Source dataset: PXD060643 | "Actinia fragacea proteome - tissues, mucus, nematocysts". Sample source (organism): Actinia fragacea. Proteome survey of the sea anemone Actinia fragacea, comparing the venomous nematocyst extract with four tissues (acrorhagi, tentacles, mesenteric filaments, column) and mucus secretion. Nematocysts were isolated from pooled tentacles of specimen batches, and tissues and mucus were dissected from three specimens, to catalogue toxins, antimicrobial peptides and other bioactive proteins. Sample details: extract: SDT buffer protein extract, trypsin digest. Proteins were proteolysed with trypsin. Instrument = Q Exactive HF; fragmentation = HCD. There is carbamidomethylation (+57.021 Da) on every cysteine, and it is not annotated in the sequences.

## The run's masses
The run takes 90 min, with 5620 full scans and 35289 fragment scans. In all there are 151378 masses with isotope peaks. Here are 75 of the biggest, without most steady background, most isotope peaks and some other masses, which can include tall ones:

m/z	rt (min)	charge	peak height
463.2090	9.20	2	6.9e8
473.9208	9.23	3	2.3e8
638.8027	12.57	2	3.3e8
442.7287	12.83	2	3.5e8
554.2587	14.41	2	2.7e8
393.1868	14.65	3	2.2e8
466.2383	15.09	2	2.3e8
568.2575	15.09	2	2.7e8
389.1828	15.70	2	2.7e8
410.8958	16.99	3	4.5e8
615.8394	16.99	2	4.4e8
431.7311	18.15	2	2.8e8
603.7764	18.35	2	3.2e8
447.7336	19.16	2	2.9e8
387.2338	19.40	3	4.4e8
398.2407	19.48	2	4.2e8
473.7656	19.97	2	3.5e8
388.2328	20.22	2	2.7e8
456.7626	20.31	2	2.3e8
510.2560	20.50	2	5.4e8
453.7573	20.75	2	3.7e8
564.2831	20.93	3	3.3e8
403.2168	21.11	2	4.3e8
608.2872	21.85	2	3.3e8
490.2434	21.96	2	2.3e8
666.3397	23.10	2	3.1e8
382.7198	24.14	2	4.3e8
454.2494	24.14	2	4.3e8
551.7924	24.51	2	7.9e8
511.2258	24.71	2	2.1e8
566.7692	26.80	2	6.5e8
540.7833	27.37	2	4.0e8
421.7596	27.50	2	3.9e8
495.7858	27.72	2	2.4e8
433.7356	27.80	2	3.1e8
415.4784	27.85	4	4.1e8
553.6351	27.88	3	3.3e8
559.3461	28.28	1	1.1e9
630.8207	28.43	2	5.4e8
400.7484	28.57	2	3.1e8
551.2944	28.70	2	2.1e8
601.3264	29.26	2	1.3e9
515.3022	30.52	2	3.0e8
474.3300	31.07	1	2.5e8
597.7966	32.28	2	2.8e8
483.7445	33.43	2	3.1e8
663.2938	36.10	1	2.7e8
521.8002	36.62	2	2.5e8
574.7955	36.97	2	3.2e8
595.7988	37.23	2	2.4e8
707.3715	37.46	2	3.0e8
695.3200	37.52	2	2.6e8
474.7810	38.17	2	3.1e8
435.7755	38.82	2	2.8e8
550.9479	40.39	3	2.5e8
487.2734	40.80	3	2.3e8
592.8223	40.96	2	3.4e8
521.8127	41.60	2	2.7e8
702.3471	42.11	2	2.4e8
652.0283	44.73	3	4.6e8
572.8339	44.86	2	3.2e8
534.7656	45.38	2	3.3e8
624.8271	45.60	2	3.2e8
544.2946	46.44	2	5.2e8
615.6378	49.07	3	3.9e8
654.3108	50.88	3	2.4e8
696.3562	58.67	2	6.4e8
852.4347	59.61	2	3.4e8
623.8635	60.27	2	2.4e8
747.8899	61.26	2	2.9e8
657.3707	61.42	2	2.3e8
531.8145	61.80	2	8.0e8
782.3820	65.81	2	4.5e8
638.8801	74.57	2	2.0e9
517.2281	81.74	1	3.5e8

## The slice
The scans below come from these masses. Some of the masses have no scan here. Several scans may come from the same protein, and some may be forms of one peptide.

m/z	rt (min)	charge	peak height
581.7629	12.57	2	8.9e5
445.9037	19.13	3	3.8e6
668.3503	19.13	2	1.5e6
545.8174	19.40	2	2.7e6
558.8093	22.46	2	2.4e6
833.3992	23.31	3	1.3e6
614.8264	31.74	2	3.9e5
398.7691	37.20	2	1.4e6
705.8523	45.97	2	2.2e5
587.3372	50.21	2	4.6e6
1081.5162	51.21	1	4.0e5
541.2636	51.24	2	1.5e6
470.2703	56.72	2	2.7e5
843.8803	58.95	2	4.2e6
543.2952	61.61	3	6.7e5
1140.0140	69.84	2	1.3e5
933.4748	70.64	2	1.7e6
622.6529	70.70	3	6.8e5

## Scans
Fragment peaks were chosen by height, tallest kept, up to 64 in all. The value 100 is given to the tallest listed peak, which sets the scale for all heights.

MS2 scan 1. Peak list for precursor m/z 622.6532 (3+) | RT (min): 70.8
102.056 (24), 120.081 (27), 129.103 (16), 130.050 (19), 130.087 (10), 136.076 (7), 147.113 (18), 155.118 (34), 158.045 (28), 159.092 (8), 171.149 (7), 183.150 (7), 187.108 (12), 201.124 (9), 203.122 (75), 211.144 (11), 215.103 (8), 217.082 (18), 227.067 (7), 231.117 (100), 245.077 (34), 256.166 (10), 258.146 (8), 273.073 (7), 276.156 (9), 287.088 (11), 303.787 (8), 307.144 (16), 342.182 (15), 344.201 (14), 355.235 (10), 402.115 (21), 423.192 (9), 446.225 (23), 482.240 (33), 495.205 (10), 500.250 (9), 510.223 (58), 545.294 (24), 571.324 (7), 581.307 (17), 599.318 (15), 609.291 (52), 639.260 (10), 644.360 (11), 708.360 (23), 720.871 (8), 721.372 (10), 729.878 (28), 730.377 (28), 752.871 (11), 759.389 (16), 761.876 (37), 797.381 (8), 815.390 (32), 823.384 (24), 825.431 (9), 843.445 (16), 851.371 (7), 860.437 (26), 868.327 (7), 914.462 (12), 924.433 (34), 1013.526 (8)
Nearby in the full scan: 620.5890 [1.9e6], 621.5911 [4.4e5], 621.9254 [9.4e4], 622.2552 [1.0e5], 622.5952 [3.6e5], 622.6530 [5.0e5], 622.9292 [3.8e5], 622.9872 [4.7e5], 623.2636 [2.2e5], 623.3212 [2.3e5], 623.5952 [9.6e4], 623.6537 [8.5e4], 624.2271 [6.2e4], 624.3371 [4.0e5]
Potential peptides:
1) VMIPPFGTVTDVVSM(+15.99)EK [almost certain, 99%]
Source protein: LOW QUALITY PROTEIN: transforming growth factor-beta-induced protein ig-h3-like (LOC116308386, A0A6P8JA81, Actinia tenebrosa)
Identified fragments: {"102.056": "Imm-E", "120.081": "Imm-F", "129.103": "y1-H2O", "130.087": "y1-NH3", "147.113": "y1", "183.150": "internal IP-CO", "187.108": "internal VS", "201.124": "internal TV", "203.122": "a2", "211.144": "internal IP", "215.103": "internal DV", "217.082": "internal TD", "231.117": "b2", "258.146": "y2-H2O", "276.156": "y2", "342.182": "internal MIP", "344.201": "b3", "423.192": "y3", "446.225": "y4-CH4SO", "500.250": "internal PPFGT", "510.223": "y4", "545.294": "y5-CH4SO", "599.318": "internal PPFGTV", "609.291": "y5", "644.360": "y6-CH4SO", "708.360": "y6", "729.878": "y14-CH4SO(2+)", "730.377": "y14-CH4SO(2+) 13C", "752.871": "y14-H2O(2+)", "759.389": "y7-CH4SO", "761.876": "y14(2+)", "823.384": "y7", "825.431": "b8-H2O", "843.445": "b8", "860.437": "y8-CH4SO", "924.433": "y8"}

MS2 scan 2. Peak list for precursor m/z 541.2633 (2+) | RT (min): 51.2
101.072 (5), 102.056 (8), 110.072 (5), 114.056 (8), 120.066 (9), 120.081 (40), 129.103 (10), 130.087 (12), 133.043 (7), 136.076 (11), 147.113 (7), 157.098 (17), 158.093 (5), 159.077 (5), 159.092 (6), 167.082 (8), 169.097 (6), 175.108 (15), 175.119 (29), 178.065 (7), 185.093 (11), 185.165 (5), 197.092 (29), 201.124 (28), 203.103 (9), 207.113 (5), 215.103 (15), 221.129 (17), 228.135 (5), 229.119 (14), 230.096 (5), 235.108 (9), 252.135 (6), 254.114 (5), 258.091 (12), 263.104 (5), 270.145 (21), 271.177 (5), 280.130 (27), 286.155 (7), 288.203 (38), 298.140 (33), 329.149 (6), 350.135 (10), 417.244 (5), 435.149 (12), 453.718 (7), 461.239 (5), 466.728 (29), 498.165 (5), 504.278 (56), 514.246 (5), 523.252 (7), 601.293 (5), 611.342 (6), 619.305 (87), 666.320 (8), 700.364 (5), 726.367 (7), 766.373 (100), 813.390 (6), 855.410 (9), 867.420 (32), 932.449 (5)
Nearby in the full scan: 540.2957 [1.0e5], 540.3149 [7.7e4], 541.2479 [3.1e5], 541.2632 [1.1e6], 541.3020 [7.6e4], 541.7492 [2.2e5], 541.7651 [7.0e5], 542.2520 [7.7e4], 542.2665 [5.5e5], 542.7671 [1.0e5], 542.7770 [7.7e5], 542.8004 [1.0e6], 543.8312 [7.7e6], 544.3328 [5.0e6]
Potential peptides:
1) (+42.01)-ATTFDSELR [almost certain, 99%]
Source protein: Prefoldin subunit 1-like (LOC116288564, A0A6P8H4F3, Actinia tenebrosa)
Identified fragments: {"102.056": "Imm-E", "114.056": "b1", "120.081": "Imm-F", "158.093": "y1-NH3", "175.108": "internal TT-CO", "175.119": "y1", "185.093": "internal TT-H2O", "197.092": "b2-H2O", "203.103": "internal TT", "215.103": "b2", "235.108": "internal FD-CO", "263.104": "internal FD", "271.177": "y2-NH3", "288.203": "y2", "298.140": "b3-H2O", "350.135": "internal FDS", "417.244": "y3", "504.278": "y4", "601.293": "y5-H2O", "619.305": "y5", "766.373": "y6", "867.420": "y7"}

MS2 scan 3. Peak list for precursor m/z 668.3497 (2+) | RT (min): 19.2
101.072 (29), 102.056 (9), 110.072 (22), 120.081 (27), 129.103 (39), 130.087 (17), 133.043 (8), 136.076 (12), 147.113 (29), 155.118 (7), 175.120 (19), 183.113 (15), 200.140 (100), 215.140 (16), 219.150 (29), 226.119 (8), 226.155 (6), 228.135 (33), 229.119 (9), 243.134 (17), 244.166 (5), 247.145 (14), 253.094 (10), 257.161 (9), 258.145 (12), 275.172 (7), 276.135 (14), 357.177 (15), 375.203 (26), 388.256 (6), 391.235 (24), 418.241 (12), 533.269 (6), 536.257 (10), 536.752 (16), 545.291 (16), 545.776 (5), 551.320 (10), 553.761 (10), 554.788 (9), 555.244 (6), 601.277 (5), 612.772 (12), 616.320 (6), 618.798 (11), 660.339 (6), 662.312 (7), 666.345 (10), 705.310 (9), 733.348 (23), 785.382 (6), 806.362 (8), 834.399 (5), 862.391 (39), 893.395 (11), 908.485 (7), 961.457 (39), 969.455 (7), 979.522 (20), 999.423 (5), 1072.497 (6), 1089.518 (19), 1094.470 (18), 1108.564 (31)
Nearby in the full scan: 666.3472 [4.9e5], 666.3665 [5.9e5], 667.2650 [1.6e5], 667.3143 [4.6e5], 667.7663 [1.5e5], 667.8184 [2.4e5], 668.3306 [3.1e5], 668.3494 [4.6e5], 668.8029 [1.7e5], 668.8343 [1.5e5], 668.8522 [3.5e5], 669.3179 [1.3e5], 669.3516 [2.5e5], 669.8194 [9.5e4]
Potential peptides:
1) NIEANKDYLQK [almost certain, 99%]
Source protein: Prefoldin subunit 1-like (LOC116288564, A0A6P8H4F3, Actinia tenebrosa)
Identified fragments: {"101.072": "Imm-Q", "102.056": "Imm-E", "129.103": "y1-H2O", "130.087": "y1-NH3", "136.076": "Imm-Y", "147.113": "y1", "200.140": "a2", "228.135": "b2", "257.161": "y2-H2O", "258.145": "y2-NH3", "275.172": "y2", "357.177": "b3", "388.256": "y3", "545.776": "y9-H2O(2+)", "551.320": "y4", "554.788": "y9(2+)", "666.345": "y5", "785.382": "b7", "908.485": "y7", "979.522": "y8", "1108.564": "y9"}

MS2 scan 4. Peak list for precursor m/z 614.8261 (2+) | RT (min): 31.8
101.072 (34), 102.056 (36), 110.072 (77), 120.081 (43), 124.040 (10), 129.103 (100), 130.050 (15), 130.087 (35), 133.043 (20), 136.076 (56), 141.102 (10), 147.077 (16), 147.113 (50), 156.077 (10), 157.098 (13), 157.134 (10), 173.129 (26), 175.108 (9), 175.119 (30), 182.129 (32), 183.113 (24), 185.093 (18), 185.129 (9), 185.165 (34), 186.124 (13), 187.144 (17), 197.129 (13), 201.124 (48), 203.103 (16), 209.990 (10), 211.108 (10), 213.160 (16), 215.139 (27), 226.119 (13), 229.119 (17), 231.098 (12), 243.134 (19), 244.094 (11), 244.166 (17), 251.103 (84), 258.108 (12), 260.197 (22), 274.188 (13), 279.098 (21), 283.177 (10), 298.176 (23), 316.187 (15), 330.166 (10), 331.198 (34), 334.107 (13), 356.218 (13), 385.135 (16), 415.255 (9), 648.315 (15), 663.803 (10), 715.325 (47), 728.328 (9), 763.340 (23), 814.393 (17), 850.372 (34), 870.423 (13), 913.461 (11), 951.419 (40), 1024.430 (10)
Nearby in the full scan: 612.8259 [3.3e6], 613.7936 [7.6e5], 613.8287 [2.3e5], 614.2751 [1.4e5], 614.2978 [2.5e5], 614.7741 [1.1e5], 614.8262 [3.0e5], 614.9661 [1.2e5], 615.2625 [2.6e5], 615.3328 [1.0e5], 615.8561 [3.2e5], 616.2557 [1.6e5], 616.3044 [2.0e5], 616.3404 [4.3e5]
Potential peptides:
1) TTIVVPDGDPSK [almost certain, 99%]
Source protein: E3 ubiquitin-protein ligase TRIM71-like (LOC116303661, A0A6P8IS88, Actinia tenebrosa)
Identified fragments: {"129.103": "y1-H2O", "130.087": "y1-NH3", "147.113": "y1", "175.108": "a2", "185.093": "b2-H2O", "203.103": "b2", "298.176": "b3-H2O", "316.187": "b3", "331.198": "y3", "415.255": "b4", "715.325": "y7", "814.393": "y8", "913.461": "y9"}

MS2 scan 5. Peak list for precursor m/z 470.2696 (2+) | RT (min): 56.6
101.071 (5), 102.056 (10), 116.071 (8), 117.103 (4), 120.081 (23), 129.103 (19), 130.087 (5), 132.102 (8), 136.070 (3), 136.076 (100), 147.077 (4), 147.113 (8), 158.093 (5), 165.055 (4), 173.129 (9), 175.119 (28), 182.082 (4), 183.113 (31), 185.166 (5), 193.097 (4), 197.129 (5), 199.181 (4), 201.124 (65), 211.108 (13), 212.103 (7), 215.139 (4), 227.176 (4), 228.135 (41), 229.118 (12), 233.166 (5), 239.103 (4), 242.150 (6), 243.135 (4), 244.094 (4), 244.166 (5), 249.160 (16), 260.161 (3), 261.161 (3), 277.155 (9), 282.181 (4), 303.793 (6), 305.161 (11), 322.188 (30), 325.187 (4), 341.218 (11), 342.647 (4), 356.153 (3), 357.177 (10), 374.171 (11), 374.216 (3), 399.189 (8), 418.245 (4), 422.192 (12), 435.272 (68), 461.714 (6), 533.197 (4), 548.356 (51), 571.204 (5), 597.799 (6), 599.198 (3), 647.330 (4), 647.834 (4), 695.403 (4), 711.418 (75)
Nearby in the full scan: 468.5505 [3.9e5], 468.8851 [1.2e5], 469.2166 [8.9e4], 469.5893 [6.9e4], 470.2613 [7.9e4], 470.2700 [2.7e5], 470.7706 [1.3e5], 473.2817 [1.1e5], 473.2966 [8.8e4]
Potential peptides:
1) EVYLLFR [highly likely, 95%]
Source protein: RNA-binding protein with multiple splicing 2-like isoform X1 (LOC116302903, A0A6P8IMD5, Actinia tenebrosa)
Identified fragments: {"102.056": "a1", "120.081": "Imm-F", "136.076": "Imm-Y", "158.093": "y1-NH3", "175.119": "y1", "199.181": "internal LL-CO", "201.124": "a2", "211.108": "b2-H2O", "227.176": "internal LL", "229.118": "b2", "233.166": "internal LF-CO", "249.160": "internal YL-CO", "261.161": "internal LF", "277.155": "internal YL", "305.161": "y2-NH3", "322.188": "y2", "374.171": "b3-H2O", "418.245": "y3-NH3", "435.272": "y3", "548.356": "y4", "711.418": "y5"}

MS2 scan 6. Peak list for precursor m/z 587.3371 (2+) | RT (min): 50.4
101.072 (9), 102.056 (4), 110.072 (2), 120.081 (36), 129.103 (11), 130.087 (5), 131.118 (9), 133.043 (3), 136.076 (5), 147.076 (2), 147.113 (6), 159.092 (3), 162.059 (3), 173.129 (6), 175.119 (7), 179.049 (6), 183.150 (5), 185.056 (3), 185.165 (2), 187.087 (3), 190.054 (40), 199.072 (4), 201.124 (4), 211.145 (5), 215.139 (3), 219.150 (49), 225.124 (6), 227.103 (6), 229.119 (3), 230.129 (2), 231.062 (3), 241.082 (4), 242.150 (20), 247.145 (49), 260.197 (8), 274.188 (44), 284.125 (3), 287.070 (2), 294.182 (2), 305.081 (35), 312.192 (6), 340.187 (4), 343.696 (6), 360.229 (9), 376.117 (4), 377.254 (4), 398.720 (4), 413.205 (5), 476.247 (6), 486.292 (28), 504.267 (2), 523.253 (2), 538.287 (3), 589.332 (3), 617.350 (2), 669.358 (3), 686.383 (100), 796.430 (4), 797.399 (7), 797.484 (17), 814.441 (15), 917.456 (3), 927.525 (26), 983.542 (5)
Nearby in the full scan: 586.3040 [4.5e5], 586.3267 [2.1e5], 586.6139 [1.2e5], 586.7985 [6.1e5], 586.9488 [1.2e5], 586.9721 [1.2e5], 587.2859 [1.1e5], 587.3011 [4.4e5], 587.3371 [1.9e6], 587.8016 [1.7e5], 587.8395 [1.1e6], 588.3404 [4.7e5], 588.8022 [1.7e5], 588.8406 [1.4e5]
Potential peptides:
1) FVLQPISDVR [almost certain, 99%]
Source protein: Prefoldin subunit 1-like (LOC116288564, A0A6P8H4F3, Actinia tenebrosa)
Identified fragments: {"101.072": "Imm-Q", "120.081": "Imm-F", "173.129": "internal IS-CO", "175.119": "y1", "183.150": "internal PI-CO", "201.124": "internal IS", "211.145": "internal PI", "219.150": "a2", "242.150": "internal LQ", "247.145": "b2", "274.188": "y2", "343.696": "y6(2+)", "360.229": "b3", "398.720": "y7-H2O(2+)", "413.205": "internal PISD", "476.247": "y4", "589.332": "y5", "669.358": "y6-NH3", "686.383": "y6", "796.430": "y7-H2O", "814.441": "y7", "927.525": "y8"}

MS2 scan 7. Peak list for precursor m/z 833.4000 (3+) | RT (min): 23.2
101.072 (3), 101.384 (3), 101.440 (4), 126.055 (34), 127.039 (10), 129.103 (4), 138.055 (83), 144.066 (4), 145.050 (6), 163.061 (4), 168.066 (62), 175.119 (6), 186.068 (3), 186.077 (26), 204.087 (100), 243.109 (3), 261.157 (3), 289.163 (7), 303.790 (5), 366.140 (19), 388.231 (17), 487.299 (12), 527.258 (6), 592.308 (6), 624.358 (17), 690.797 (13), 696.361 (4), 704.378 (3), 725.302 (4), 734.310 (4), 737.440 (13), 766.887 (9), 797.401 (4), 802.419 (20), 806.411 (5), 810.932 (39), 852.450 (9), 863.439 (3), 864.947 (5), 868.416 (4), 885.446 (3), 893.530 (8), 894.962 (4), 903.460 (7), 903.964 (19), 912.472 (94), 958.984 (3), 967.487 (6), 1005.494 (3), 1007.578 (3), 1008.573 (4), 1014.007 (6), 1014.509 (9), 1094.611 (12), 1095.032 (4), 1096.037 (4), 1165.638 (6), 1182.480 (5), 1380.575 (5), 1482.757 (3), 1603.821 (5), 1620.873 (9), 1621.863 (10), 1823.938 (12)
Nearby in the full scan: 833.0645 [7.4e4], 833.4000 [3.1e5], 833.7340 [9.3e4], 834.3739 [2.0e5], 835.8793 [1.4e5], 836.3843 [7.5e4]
Potential peptides:
1) VNQNASNGVIHVVNR, glycosylated (about 876 Da of glycan, composition uncertain), taking the precursor as the M+1 isotope peak [highly likely, 90%]
Source protein: LOW QUALITY PROTEIN: transforming growth factor-beta-induced protein ig-h3-like (LOC116308386, A0A6P8JA81, Actinia tenebrosa)
Identified fragments: {"101.072": "Imm-Q", "138.055": "HexNAc fragment oxonium", "144.066": "HexNAc fragment oxonium", "168.066": "HexNAc-2H2O oxonium", "175.119": "y1", "186.077": "HexNAc-H2O oxonium", "204.087": "HexNAc oxonium", "243.109": "internal NQ", "289.163": "y2", "366.140": "HexHexNAc oxonium", "388.231": "y3", "487.299": "y4", "527.258": "b5", "624.358": "y5", "704.378": "y13(2+)", "737.440": "y6", "810.932": "Y0(2+)", "893.530": "y8", "912.472": "Y1(2+)", "1007.578": "y9", "1008.573": "y9 13C", "1014.007": "Y2(2+)", "1014.509": "Y2(2+) 13C", "1094.611": "y10", "1095.032": "Y3(2+)", "1165.638": "y11", "1620.873": "Y0", "1621.863": "Y0 13C", "1823.938": "Y1"}

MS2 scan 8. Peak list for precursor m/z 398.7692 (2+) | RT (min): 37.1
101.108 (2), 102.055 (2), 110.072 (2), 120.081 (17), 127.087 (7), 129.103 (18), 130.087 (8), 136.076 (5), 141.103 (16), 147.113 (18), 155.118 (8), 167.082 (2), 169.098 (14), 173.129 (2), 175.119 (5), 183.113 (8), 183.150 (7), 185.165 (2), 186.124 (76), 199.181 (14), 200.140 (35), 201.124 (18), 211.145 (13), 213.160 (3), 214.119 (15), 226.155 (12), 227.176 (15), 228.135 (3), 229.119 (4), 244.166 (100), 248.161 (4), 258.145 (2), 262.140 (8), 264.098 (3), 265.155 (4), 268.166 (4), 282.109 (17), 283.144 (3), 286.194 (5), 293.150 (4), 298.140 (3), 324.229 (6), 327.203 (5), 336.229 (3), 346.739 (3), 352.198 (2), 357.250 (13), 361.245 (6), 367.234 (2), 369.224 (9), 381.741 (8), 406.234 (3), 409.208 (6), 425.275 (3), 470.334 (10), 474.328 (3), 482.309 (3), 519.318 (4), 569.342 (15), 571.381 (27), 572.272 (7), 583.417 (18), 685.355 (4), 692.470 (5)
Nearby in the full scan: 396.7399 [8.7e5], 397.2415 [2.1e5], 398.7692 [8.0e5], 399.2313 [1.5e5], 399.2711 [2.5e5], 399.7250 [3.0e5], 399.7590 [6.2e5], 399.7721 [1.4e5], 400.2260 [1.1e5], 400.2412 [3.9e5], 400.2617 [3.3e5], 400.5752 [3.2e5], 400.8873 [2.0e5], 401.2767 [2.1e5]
Potential peptides:
1) NVLLIPK [almost certain, 99%]
Source protein: RWD domain-containing protein 1-like (LOC116295817, A0A6P8HW81, Actinia tenebrosa)
Identified fragments: {"101.108": "Imm-K", "129.103": "y1-H2O", "130.087": "y1-NH3", "147.113": "y1", "186.124": "a2", "214.119": "b2", "226.155": "y2-H2O", "244.166": "y2", "324.229": "internal LIP", "327.203": "b3", "357.250": "y3", "470.334": "y4", "583.417": "y5"}

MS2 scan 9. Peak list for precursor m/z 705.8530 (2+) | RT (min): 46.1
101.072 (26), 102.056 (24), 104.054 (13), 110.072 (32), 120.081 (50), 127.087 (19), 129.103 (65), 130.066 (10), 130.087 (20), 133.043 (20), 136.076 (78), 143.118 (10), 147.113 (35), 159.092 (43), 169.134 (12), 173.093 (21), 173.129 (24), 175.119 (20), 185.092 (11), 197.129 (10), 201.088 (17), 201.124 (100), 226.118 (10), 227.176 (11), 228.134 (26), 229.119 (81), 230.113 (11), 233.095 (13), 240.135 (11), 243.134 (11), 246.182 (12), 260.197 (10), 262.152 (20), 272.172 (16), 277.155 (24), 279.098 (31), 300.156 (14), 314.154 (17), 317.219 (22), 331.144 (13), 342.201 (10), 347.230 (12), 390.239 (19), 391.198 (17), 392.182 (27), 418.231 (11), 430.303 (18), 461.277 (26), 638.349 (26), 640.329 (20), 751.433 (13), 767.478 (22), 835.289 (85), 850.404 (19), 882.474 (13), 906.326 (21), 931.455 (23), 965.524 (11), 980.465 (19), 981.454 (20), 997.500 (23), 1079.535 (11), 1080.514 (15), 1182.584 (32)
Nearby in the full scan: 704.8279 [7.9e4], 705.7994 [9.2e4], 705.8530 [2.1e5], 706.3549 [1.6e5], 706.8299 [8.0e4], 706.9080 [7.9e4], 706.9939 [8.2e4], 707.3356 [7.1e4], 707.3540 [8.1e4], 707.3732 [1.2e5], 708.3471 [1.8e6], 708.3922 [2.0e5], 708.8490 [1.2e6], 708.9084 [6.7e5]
Potential peptides:
1) VEGQDMLYQSLK [almost certain, 99%]
Source protein: AP complex subunit beta (LOC116292641, A0A6P8HJ22, Actinia tenebrosa)
Identified fragments: {"101.072": "Imm-Q", "102.056": "Imm-E", "104.054": "Imm-M", "129.103": "y1-H2O", "130.087": "y1-NH3", "136.076": "Imm-Y", "147.113": "y1", "201.124": "a2", "229.119": "b2", "260.197": "y2", "347.230": "y3", "638.349": "y5", "751.433": "y6", "882.474": "y7", "980.465": "y8-NH3", "997.500": "y8", "1182.584": "y10"}

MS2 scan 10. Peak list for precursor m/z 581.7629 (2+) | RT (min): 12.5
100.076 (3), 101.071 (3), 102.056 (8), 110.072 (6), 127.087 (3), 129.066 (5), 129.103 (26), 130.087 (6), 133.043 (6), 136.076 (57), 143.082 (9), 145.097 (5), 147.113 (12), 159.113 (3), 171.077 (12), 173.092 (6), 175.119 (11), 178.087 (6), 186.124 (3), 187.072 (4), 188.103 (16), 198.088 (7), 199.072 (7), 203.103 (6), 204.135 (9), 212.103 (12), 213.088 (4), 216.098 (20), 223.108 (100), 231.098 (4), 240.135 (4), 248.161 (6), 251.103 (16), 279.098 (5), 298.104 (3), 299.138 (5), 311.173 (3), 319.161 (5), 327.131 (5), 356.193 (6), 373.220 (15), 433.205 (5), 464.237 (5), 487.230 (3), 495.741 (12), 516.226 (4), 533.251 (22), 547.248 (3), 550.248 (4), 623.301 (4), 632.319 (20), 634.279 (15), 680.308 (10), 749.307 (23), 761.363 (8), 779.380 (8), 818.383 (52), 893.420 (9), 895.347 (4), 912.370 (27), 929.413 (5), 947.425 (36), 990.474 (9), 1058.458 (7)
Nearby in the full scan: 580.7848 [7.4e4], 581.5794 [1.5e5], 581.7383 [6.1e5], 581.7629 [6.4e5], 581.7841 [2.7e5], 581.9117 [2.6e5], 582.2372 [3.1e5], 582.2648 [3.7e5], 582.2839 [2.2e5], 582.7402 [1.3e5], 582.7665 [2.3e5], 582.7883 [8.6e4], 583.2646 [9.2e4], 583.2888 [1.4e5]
Potential peptides:
1) NTEGEVCPTR [almost certain, 99%]
Source protein: E3 ubiquitin-protein ligase TRIM71-like (LOC116303661, A0A6P8IS88, Actinia tenebrosa)
Identified fragments: {"102.056": "Imm-E", "133.043": "Imm-C(cam)", "175.119": "y1", "188.103": "a2", "198.088": "b2-H2O", "199.072": "b2-NH3", "216.098": "b2", "327.131": "b3-H2O", "356.193": "y3-NH3", "373.220": "y3", "516.226": "y4-NH3", "533.251": "y4", "632.319": "y5", "761.363": "y6", "818.383": "y7", "929.413": "y8-H2O", "947.425": "y8"}

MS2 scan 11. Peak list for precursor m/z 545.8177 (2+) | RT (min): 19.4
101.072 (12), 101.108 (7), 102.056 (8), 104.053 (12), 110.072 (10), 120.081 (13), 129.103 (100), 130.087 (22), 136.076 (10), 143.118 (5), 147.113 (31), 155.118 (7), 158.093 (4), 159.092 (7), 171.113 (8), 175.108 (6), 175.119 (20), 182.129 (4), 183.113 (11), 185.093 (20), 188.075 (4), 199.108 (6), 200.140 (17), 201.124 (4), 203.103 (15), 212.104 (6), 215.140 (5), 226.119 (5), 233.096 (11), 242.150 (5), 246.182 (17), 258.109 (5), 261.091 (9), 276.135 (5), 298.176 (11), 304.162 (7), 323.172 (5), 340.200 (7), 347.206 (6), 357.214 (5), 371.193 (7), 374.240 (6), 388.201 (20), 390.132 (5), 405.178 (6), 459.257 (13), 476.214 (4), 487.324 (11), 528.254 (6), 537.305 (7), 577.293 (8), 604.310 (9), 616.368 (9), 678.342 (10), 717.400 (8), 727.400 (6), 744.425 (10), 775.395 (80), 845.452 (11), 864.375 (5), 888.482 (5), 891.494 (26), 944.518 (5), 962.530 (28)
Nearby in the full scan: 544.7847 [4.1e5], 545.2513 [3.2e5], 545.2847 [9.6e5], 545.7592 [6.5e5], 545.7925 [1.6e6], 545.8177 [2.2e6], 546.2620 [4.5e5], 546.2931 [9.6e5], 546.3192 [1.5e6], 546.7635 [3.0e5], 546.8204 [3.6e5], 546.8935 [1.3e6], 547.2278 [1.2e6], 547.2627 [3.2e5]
Potential peptides:
1) KAFQELQVK [almost certain, 99%]
Source protein: Prefoldin subunit 1-like (LOC116288564, A0A6P8H4F3, Actinia tenebrosa)
Identified fragments: {"101.072": "Imm-Q", "101.108": "a1", "102.056": "Imm-E", "120.081": "Imm-F", "129.103": "y1-H2O", "130.087": "y1-NH3", "147.113": "y1", "182.129": "b2-H2O", "183.113": "b2-NH3", "200.140": "b2", "246.182": "y2", "347.206": "b3", "357.214": "y3-NH3", "371.193": "internal QEL", "374.240": "y3", "405.178": "internal FQE", "476.214": "internal AFQE", "487.324": "y4", "537.305": "prec-NH3(2+)", "604.310": "b5", "616.368": "y5", "717.400": "b6", "727.400": "y6-NH3", "744.425": "y6", "845.452": "b7", "891.494": "y7", "944.518": "b8", "962.530": "y8"}

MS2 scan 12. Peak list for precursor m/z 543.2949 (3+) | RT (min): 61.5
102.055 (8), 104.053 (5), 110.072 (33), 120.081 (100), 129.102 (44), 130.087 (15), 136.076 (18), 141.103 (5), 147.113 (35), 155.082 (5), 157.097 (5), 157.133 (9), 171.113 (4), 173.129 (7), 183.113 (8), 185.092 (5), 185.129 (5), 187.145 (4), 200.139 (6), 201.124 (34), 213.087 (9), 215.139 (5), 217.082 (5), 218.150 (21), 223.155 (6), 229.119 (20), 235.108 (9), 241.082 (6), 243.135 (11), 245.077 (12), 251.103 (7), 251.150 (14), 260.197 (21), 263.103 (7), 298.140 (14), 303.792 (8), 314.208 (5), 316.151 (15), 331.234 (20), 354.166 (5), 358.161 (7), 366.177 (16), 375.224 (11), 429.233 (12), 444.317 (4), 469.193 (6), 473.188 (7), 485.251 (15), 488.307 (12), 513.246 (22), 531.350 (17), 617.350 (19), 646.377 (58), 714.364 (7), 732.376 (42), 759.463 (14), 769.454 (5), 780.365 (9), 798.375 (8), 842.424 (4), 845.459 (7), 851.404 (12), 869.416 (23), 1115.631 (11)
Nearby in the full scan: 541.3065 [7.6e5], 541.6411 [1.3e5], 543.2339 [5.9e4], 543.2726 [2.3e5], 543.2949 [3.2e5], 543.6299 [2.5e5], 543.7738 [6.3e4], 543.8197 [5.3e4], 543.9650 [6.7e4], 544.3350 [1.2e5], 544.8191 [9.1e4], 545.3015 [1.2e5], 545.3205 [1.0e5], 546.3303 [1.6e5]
Potential peptides:
1) FDLHPSTAIDSILAK [almost certain, 99%]
Source protein: Serine/threonine-protein phosphatase 6 regulatory subunit 3-like (LOC116301048, A0A6P8IGW5, Actinia tenebrosa)
Identified fragments: {"110.072": "Imm-H", "120.081": "Imm-F", "129.102": "y1-H2O", "130.087": "y1-NH3", "147.113": "y1", "157.097": "internal PS-CO", "157.133": "internal AI-CO", "185.092": "internal PS", "185.129": "internal AI", "200.139": "y2-H2O", "201.124": "y2-NH3", "218.150": "y2", "223.155": "internal LH-CO", "229.119": "internal DL", "235.108": "a2", "251.150": "internal LH", "263.103": "b2", "298.140": "internal IDS-H2O", "314.208": "y3-NH3", "316.151": "internal IDS", "331.234": "y3", "366.177": "internal DLH", "429.233": "internal IDSI", "444.317": "y4", "485.251": "a4", "513.246": "b4", "531.350": "y5", "646.377": "y6", "732.376": "b14-H2O(2+)", "759.463": "y7", "780.365": "b7-H2O", "798.375": "b7", "851.404": "b8-H2O", "869.416": "b8", "1115.631": "y11"}

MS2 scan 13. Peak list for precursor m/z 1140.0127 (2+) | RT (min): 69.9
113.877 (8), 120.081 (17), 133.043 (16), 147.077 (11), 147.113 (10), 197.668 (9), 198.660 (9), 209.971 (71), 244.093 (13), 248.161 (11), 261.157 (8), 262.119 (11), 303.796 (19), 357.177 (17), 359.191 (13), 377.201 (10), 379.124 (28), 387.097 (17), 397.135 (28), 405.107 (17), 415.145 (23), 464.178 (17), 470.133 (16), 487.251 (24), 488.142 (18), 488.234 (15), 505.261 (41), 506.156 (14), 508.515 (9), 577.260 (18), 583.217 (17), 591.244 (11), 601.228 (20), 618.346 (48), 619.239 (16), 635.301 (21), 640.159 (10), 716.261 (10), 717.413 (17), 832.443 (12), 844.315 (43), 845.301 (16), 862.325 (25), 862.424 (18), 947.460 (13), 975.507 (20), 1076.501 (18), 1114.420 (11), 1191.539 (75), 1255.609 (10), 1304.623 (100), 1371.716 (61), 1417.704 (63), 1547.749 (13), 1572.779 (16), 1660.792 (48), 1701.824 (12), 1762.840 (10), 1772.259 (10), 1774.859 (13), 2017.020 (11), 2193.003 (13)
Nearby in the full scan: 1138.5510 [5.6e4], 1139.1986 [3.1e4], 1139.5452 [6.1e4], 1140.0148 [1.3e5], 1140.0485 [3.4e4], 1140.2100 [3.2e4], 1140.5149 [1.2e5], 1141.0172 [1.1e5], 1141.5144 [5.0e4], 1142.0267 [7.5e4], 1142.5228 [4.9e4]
Potential peptides:
1) EDCTLNEILDEDDVIQETK [almost certain, 99%]
Source protein: Serine/threonine-protein phosphatase 6 regulatory subunit 3-like (LOC116301048, A0A6P8IGW5, Actinia tenebrosa)
Identified fragments: {"133.043": "Imm-C(cam)", "147.113": "y1", "244.093": "internal NE", "248.161": "y2", "357.177": "internal LNE", "359.191": "y3-H2O", "377.201": "y3", "387.097": "b3-H2O", "405.107": "b3", "487.251": "y4-H2O", "488.142": "b4-H2O", "488.234": "y4-NH3", "505.261": "y4", "506.156": "b4", "591.244": "a5", "601.228": "b5-H2O", "618.346": "y5", "619.239": "b5", "716.261": "b6-NH3", "717.413": "y6", "832.443": "y7", "844.315": "b7-H2O", "845.301": "b7-NH3", "862.325": "b7", "947.460": "y8", "1076.501": "y9", "1191.539": "y10", "1304.623": "y11", "1417.704": "y12", "1660.792": "y14"}

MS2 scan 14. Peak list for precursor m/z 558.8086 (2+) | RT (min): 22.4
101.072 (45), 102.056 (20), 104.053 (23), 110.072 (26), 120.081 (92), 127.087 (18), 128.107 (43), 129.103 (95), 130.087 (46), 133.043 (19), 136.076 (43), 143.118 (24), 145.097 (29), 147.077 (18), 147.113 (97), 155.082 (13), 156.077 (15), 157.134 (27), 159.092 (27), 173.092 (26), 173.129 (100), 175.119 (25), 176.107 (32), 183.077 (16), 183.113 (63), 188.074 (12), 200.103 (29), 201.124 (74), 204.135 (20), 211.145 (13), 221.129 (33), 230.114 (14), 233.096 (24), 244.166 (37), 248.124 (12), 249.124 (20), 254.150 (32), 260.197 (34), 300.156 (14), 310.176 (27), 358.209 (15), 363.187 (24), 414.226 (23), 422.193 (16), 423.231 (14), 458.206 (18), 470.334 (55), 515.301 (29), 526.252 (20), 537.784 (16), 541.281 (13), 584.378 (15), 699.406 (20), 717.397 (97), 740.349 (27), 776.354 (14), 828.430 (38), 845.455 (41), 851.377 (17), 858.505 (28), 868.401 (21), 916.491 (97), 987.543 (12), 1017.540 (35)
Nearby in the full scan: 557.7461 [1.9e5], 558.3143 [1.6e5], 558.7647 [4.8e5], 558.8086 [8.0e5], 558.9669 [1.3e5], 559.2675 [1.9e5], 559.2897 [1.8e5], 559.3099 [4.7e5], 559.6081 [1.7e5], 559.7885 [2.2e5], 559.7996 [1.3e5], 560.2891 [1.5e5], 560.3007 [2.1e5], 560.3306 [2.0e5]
Potential peptides:
1) VTAQCSPIIK [almost certain, 99%]
Source protein: LOW QUALITY PROTEIN: transforming growth factor-beta-induced protein ig-h3-like (LOC116308386, A0A6P8JA81, Actinia tenebrosa)
Identified fragments: {"101.072": "Imm-Q", "129.103": "y1-H2O", "130.087": "y1-NH3", "133.043": "Imm-C(cam)", "145.097": "internal TA-CO", "147.113": "y1", "155.082": "internal TA-H2O", "173.092": "internal TA", "173.129": "a2", "183.113": "b2-H2O", "200.103": "internal AQ", "201.124": "b2", "211.145": "internal PI", "244.166": "a3", "254.150": "b3-H2O", "260.197": "y2", "414.226": "y7-H2O(2+)", "423.231": "y7(2+)", "458.206": "internal CSPI", "470.334": "y4", "717.397": "y6", "828.430": "y7-NH3", "845.455": "y7", "916.491": "y8", "1017.540": "y9"}

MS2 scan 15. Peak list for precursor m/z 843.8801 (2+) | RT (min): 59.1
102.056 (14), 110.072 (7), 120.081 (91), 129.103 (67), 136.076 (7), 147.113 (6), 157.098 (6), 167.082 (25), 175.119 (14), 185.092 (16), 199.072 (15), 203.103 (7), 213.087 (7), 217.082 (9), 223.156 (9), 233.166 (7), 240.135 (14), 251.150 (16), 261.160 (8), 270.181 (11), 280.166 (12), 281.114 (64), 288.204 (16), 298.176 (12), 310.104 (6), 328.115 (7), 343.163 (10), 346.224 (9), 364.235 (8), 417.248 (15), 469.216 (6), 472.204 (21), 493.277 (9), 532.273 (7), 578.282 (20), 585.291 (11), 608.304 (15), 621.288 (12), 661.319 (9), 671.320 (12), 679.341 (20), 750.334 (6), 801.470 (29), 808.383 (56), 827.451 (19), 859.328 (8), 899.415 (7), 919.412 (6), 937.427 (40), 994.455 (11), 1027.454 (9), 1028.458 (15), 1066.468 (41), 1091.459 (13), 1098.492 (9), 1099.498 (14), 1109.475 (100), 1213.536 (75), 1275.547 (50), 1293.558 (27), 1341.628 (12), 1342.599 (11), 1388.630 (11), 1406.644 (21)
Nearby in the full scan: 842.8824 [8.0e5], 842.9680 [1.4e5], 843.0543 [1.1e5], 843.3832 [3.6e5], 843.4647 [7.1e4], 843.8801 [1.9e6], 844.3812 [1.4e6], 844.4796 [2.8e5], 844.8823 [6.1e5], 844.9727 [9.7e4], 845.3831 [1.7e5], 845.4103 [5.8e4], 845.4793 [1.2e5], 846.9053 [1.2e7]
Potential peptides:
1) (+42.01)-SSEKFEEFEDELR [almost certain, 99%]
Source protein: Vesicle transport through interaction with t-SNAREs homolog 1B-like (LOC116302722, A0A6P8IM80, Actinia tenebrosa)
Identified fragments: {"102.056": "a1", "120.081": "Imm-F", "175.119": "y1", "199.072": "b2-H2O", "217.082": "b2", "288.204": "y2", "328.115": "b3-H2O", "417.248": "y3", "469.216": "y7(2+)", "532.273": "y4", "621.288": "b5", "661.319": "y5", "671.320": "y10(2+)", "750.334": "b6", "808.383": "y6", "919.412": "y7-H2O", "937.427": "y7", "1066.468": "y8", "1213.536": "y9", "1341.628": "y10"}

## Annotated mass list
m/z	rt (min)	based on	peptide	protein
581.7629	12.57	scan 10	NTEGEVCPTR	E3 ubiquitin-protein ligase TRIM71-like (A0A6P8IS88)
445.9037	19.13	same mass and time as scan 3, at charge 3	NIEANKDYLQK	Prefoldin subunit 1-like (A0A6P8H4F3)
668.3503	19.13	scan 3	NIEANKDYLQK	Prefoldin subunit 1-like (A0A6P8H4F3)
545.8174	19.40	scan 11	KAFQELQVK	Prefoldin subunit 1-like (A0A6P8H4F3)
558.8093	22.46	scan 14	VTAQCSPIIK	LOW QUALITY PROTEIN: transforming growth factor-beta-induced protein ig-h3-like (A0A6P8JA81)
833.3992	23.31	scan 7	VNQNASNGVIHVVNR plus an N-glycan near 876 Da; its composition is open, taking the precursor as the M+1 isotope peak	LOW QUALITY PROTEIN: transforming growth factor-beta-induced protein ig-h3-like (A0A6P8JA81)
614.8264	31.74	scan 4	TTIVVPDGDPSK	E3 ubiquitin-protein ligase TRIM71-like (A0A6P8IS88)
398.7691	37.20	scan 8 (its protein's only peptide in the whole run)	NVLLIPK	RWD domain-containing protein 1-like (A0A6P8HW81) (rests on one peptide)
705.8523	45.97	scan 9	VEGQDMLYQSLK	AP complex subunit beta (A0A6P8HJ22)
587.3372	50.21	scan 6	FVLQPISDVR	Prefoldin subunit 1-like (A0A6P8H4F3)
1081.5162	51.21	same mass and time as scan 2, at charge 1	(+42.01)-ATTFDSELR	Prefoldin subunit 1-like (A0A6P8H4F3)
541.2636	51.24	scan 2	(+42.01)-ATTFDSELR	Prefoldin subunit 1-like (A0A6P8H4F3)
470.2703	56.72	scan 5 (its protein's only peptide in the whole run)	EVYLLFR	RNA-binding protein with multiple splicing 2-like isoform X1 (A0A6P8IMD5) (rests on one peptide)
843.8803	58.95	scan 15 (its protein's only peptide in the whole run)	(+42.01)-SSEKFEEFEDELR	Vesicle transport through interaction with t-SNAREs homolog 1B-like (A0A6P8IM80) (rests on one peptide)
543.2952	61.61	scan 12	FDLHPSTAIDSILAK	Serine/threonine-protein phosphatase 6 regulatory subunit 3-like (A0A6P8IGW5)
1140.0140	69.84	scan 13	EDCTLNEILDEDDVIQETK	Serine/threonine-protein phosphatase 6 regulatory subunit 3-like (A0A6P8IGW5)
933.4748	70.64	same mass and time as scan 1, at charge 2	VMIPPFGTVTDVVSM(+15.99)EK	LOW QUALITY PROTEIN: transforming growth factor-beta-induced protein ig-h3-like (A0A6P8JA81)
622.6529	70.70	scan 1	VMIPPFGTVTDVVSM(+15.99)EK	LOW QUALITY PROTEIN: transforming growth factor-beta-induced protein ig-h3-like (A0A6P8JA81)

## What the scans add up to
- Scans 1, 7 and 14: 3 peptides of LOW QUALITY PROTEIN: transforming growth factor-beta-induced protein ig-h3-like (LOC116308386, A0A6P8JA81, Actinia tenebrosa). These scans cover residues 136-177 of its 588 residues.
- Scans 2, 3, 6 and 11: 4 peptides of Prefoldin subunit 1-like (LOC116288564, A0A6P8H4F3, Actinia tenebrosa). These scans cover residues 2-19, 68-77 and 93-103 of its 120 residues.
- Scans 4 and 10: 2 peptides of E3 ubiquitin-protein ligase TRIM71-like (LOC116303661, A0A6P8IS88, Actinia tenebrosa). These scans cover residues 66-77 and 402-411 of its 755 residues.
- Scans 12 and 13: 2 peptides of Serine/threonine-protein phosphatase 6 regulatory subunit 3-like (LOC116301048, A0A6P8IGW5, Actinia tenebrosa). These scans cover residues 5-38 of its 994 residues.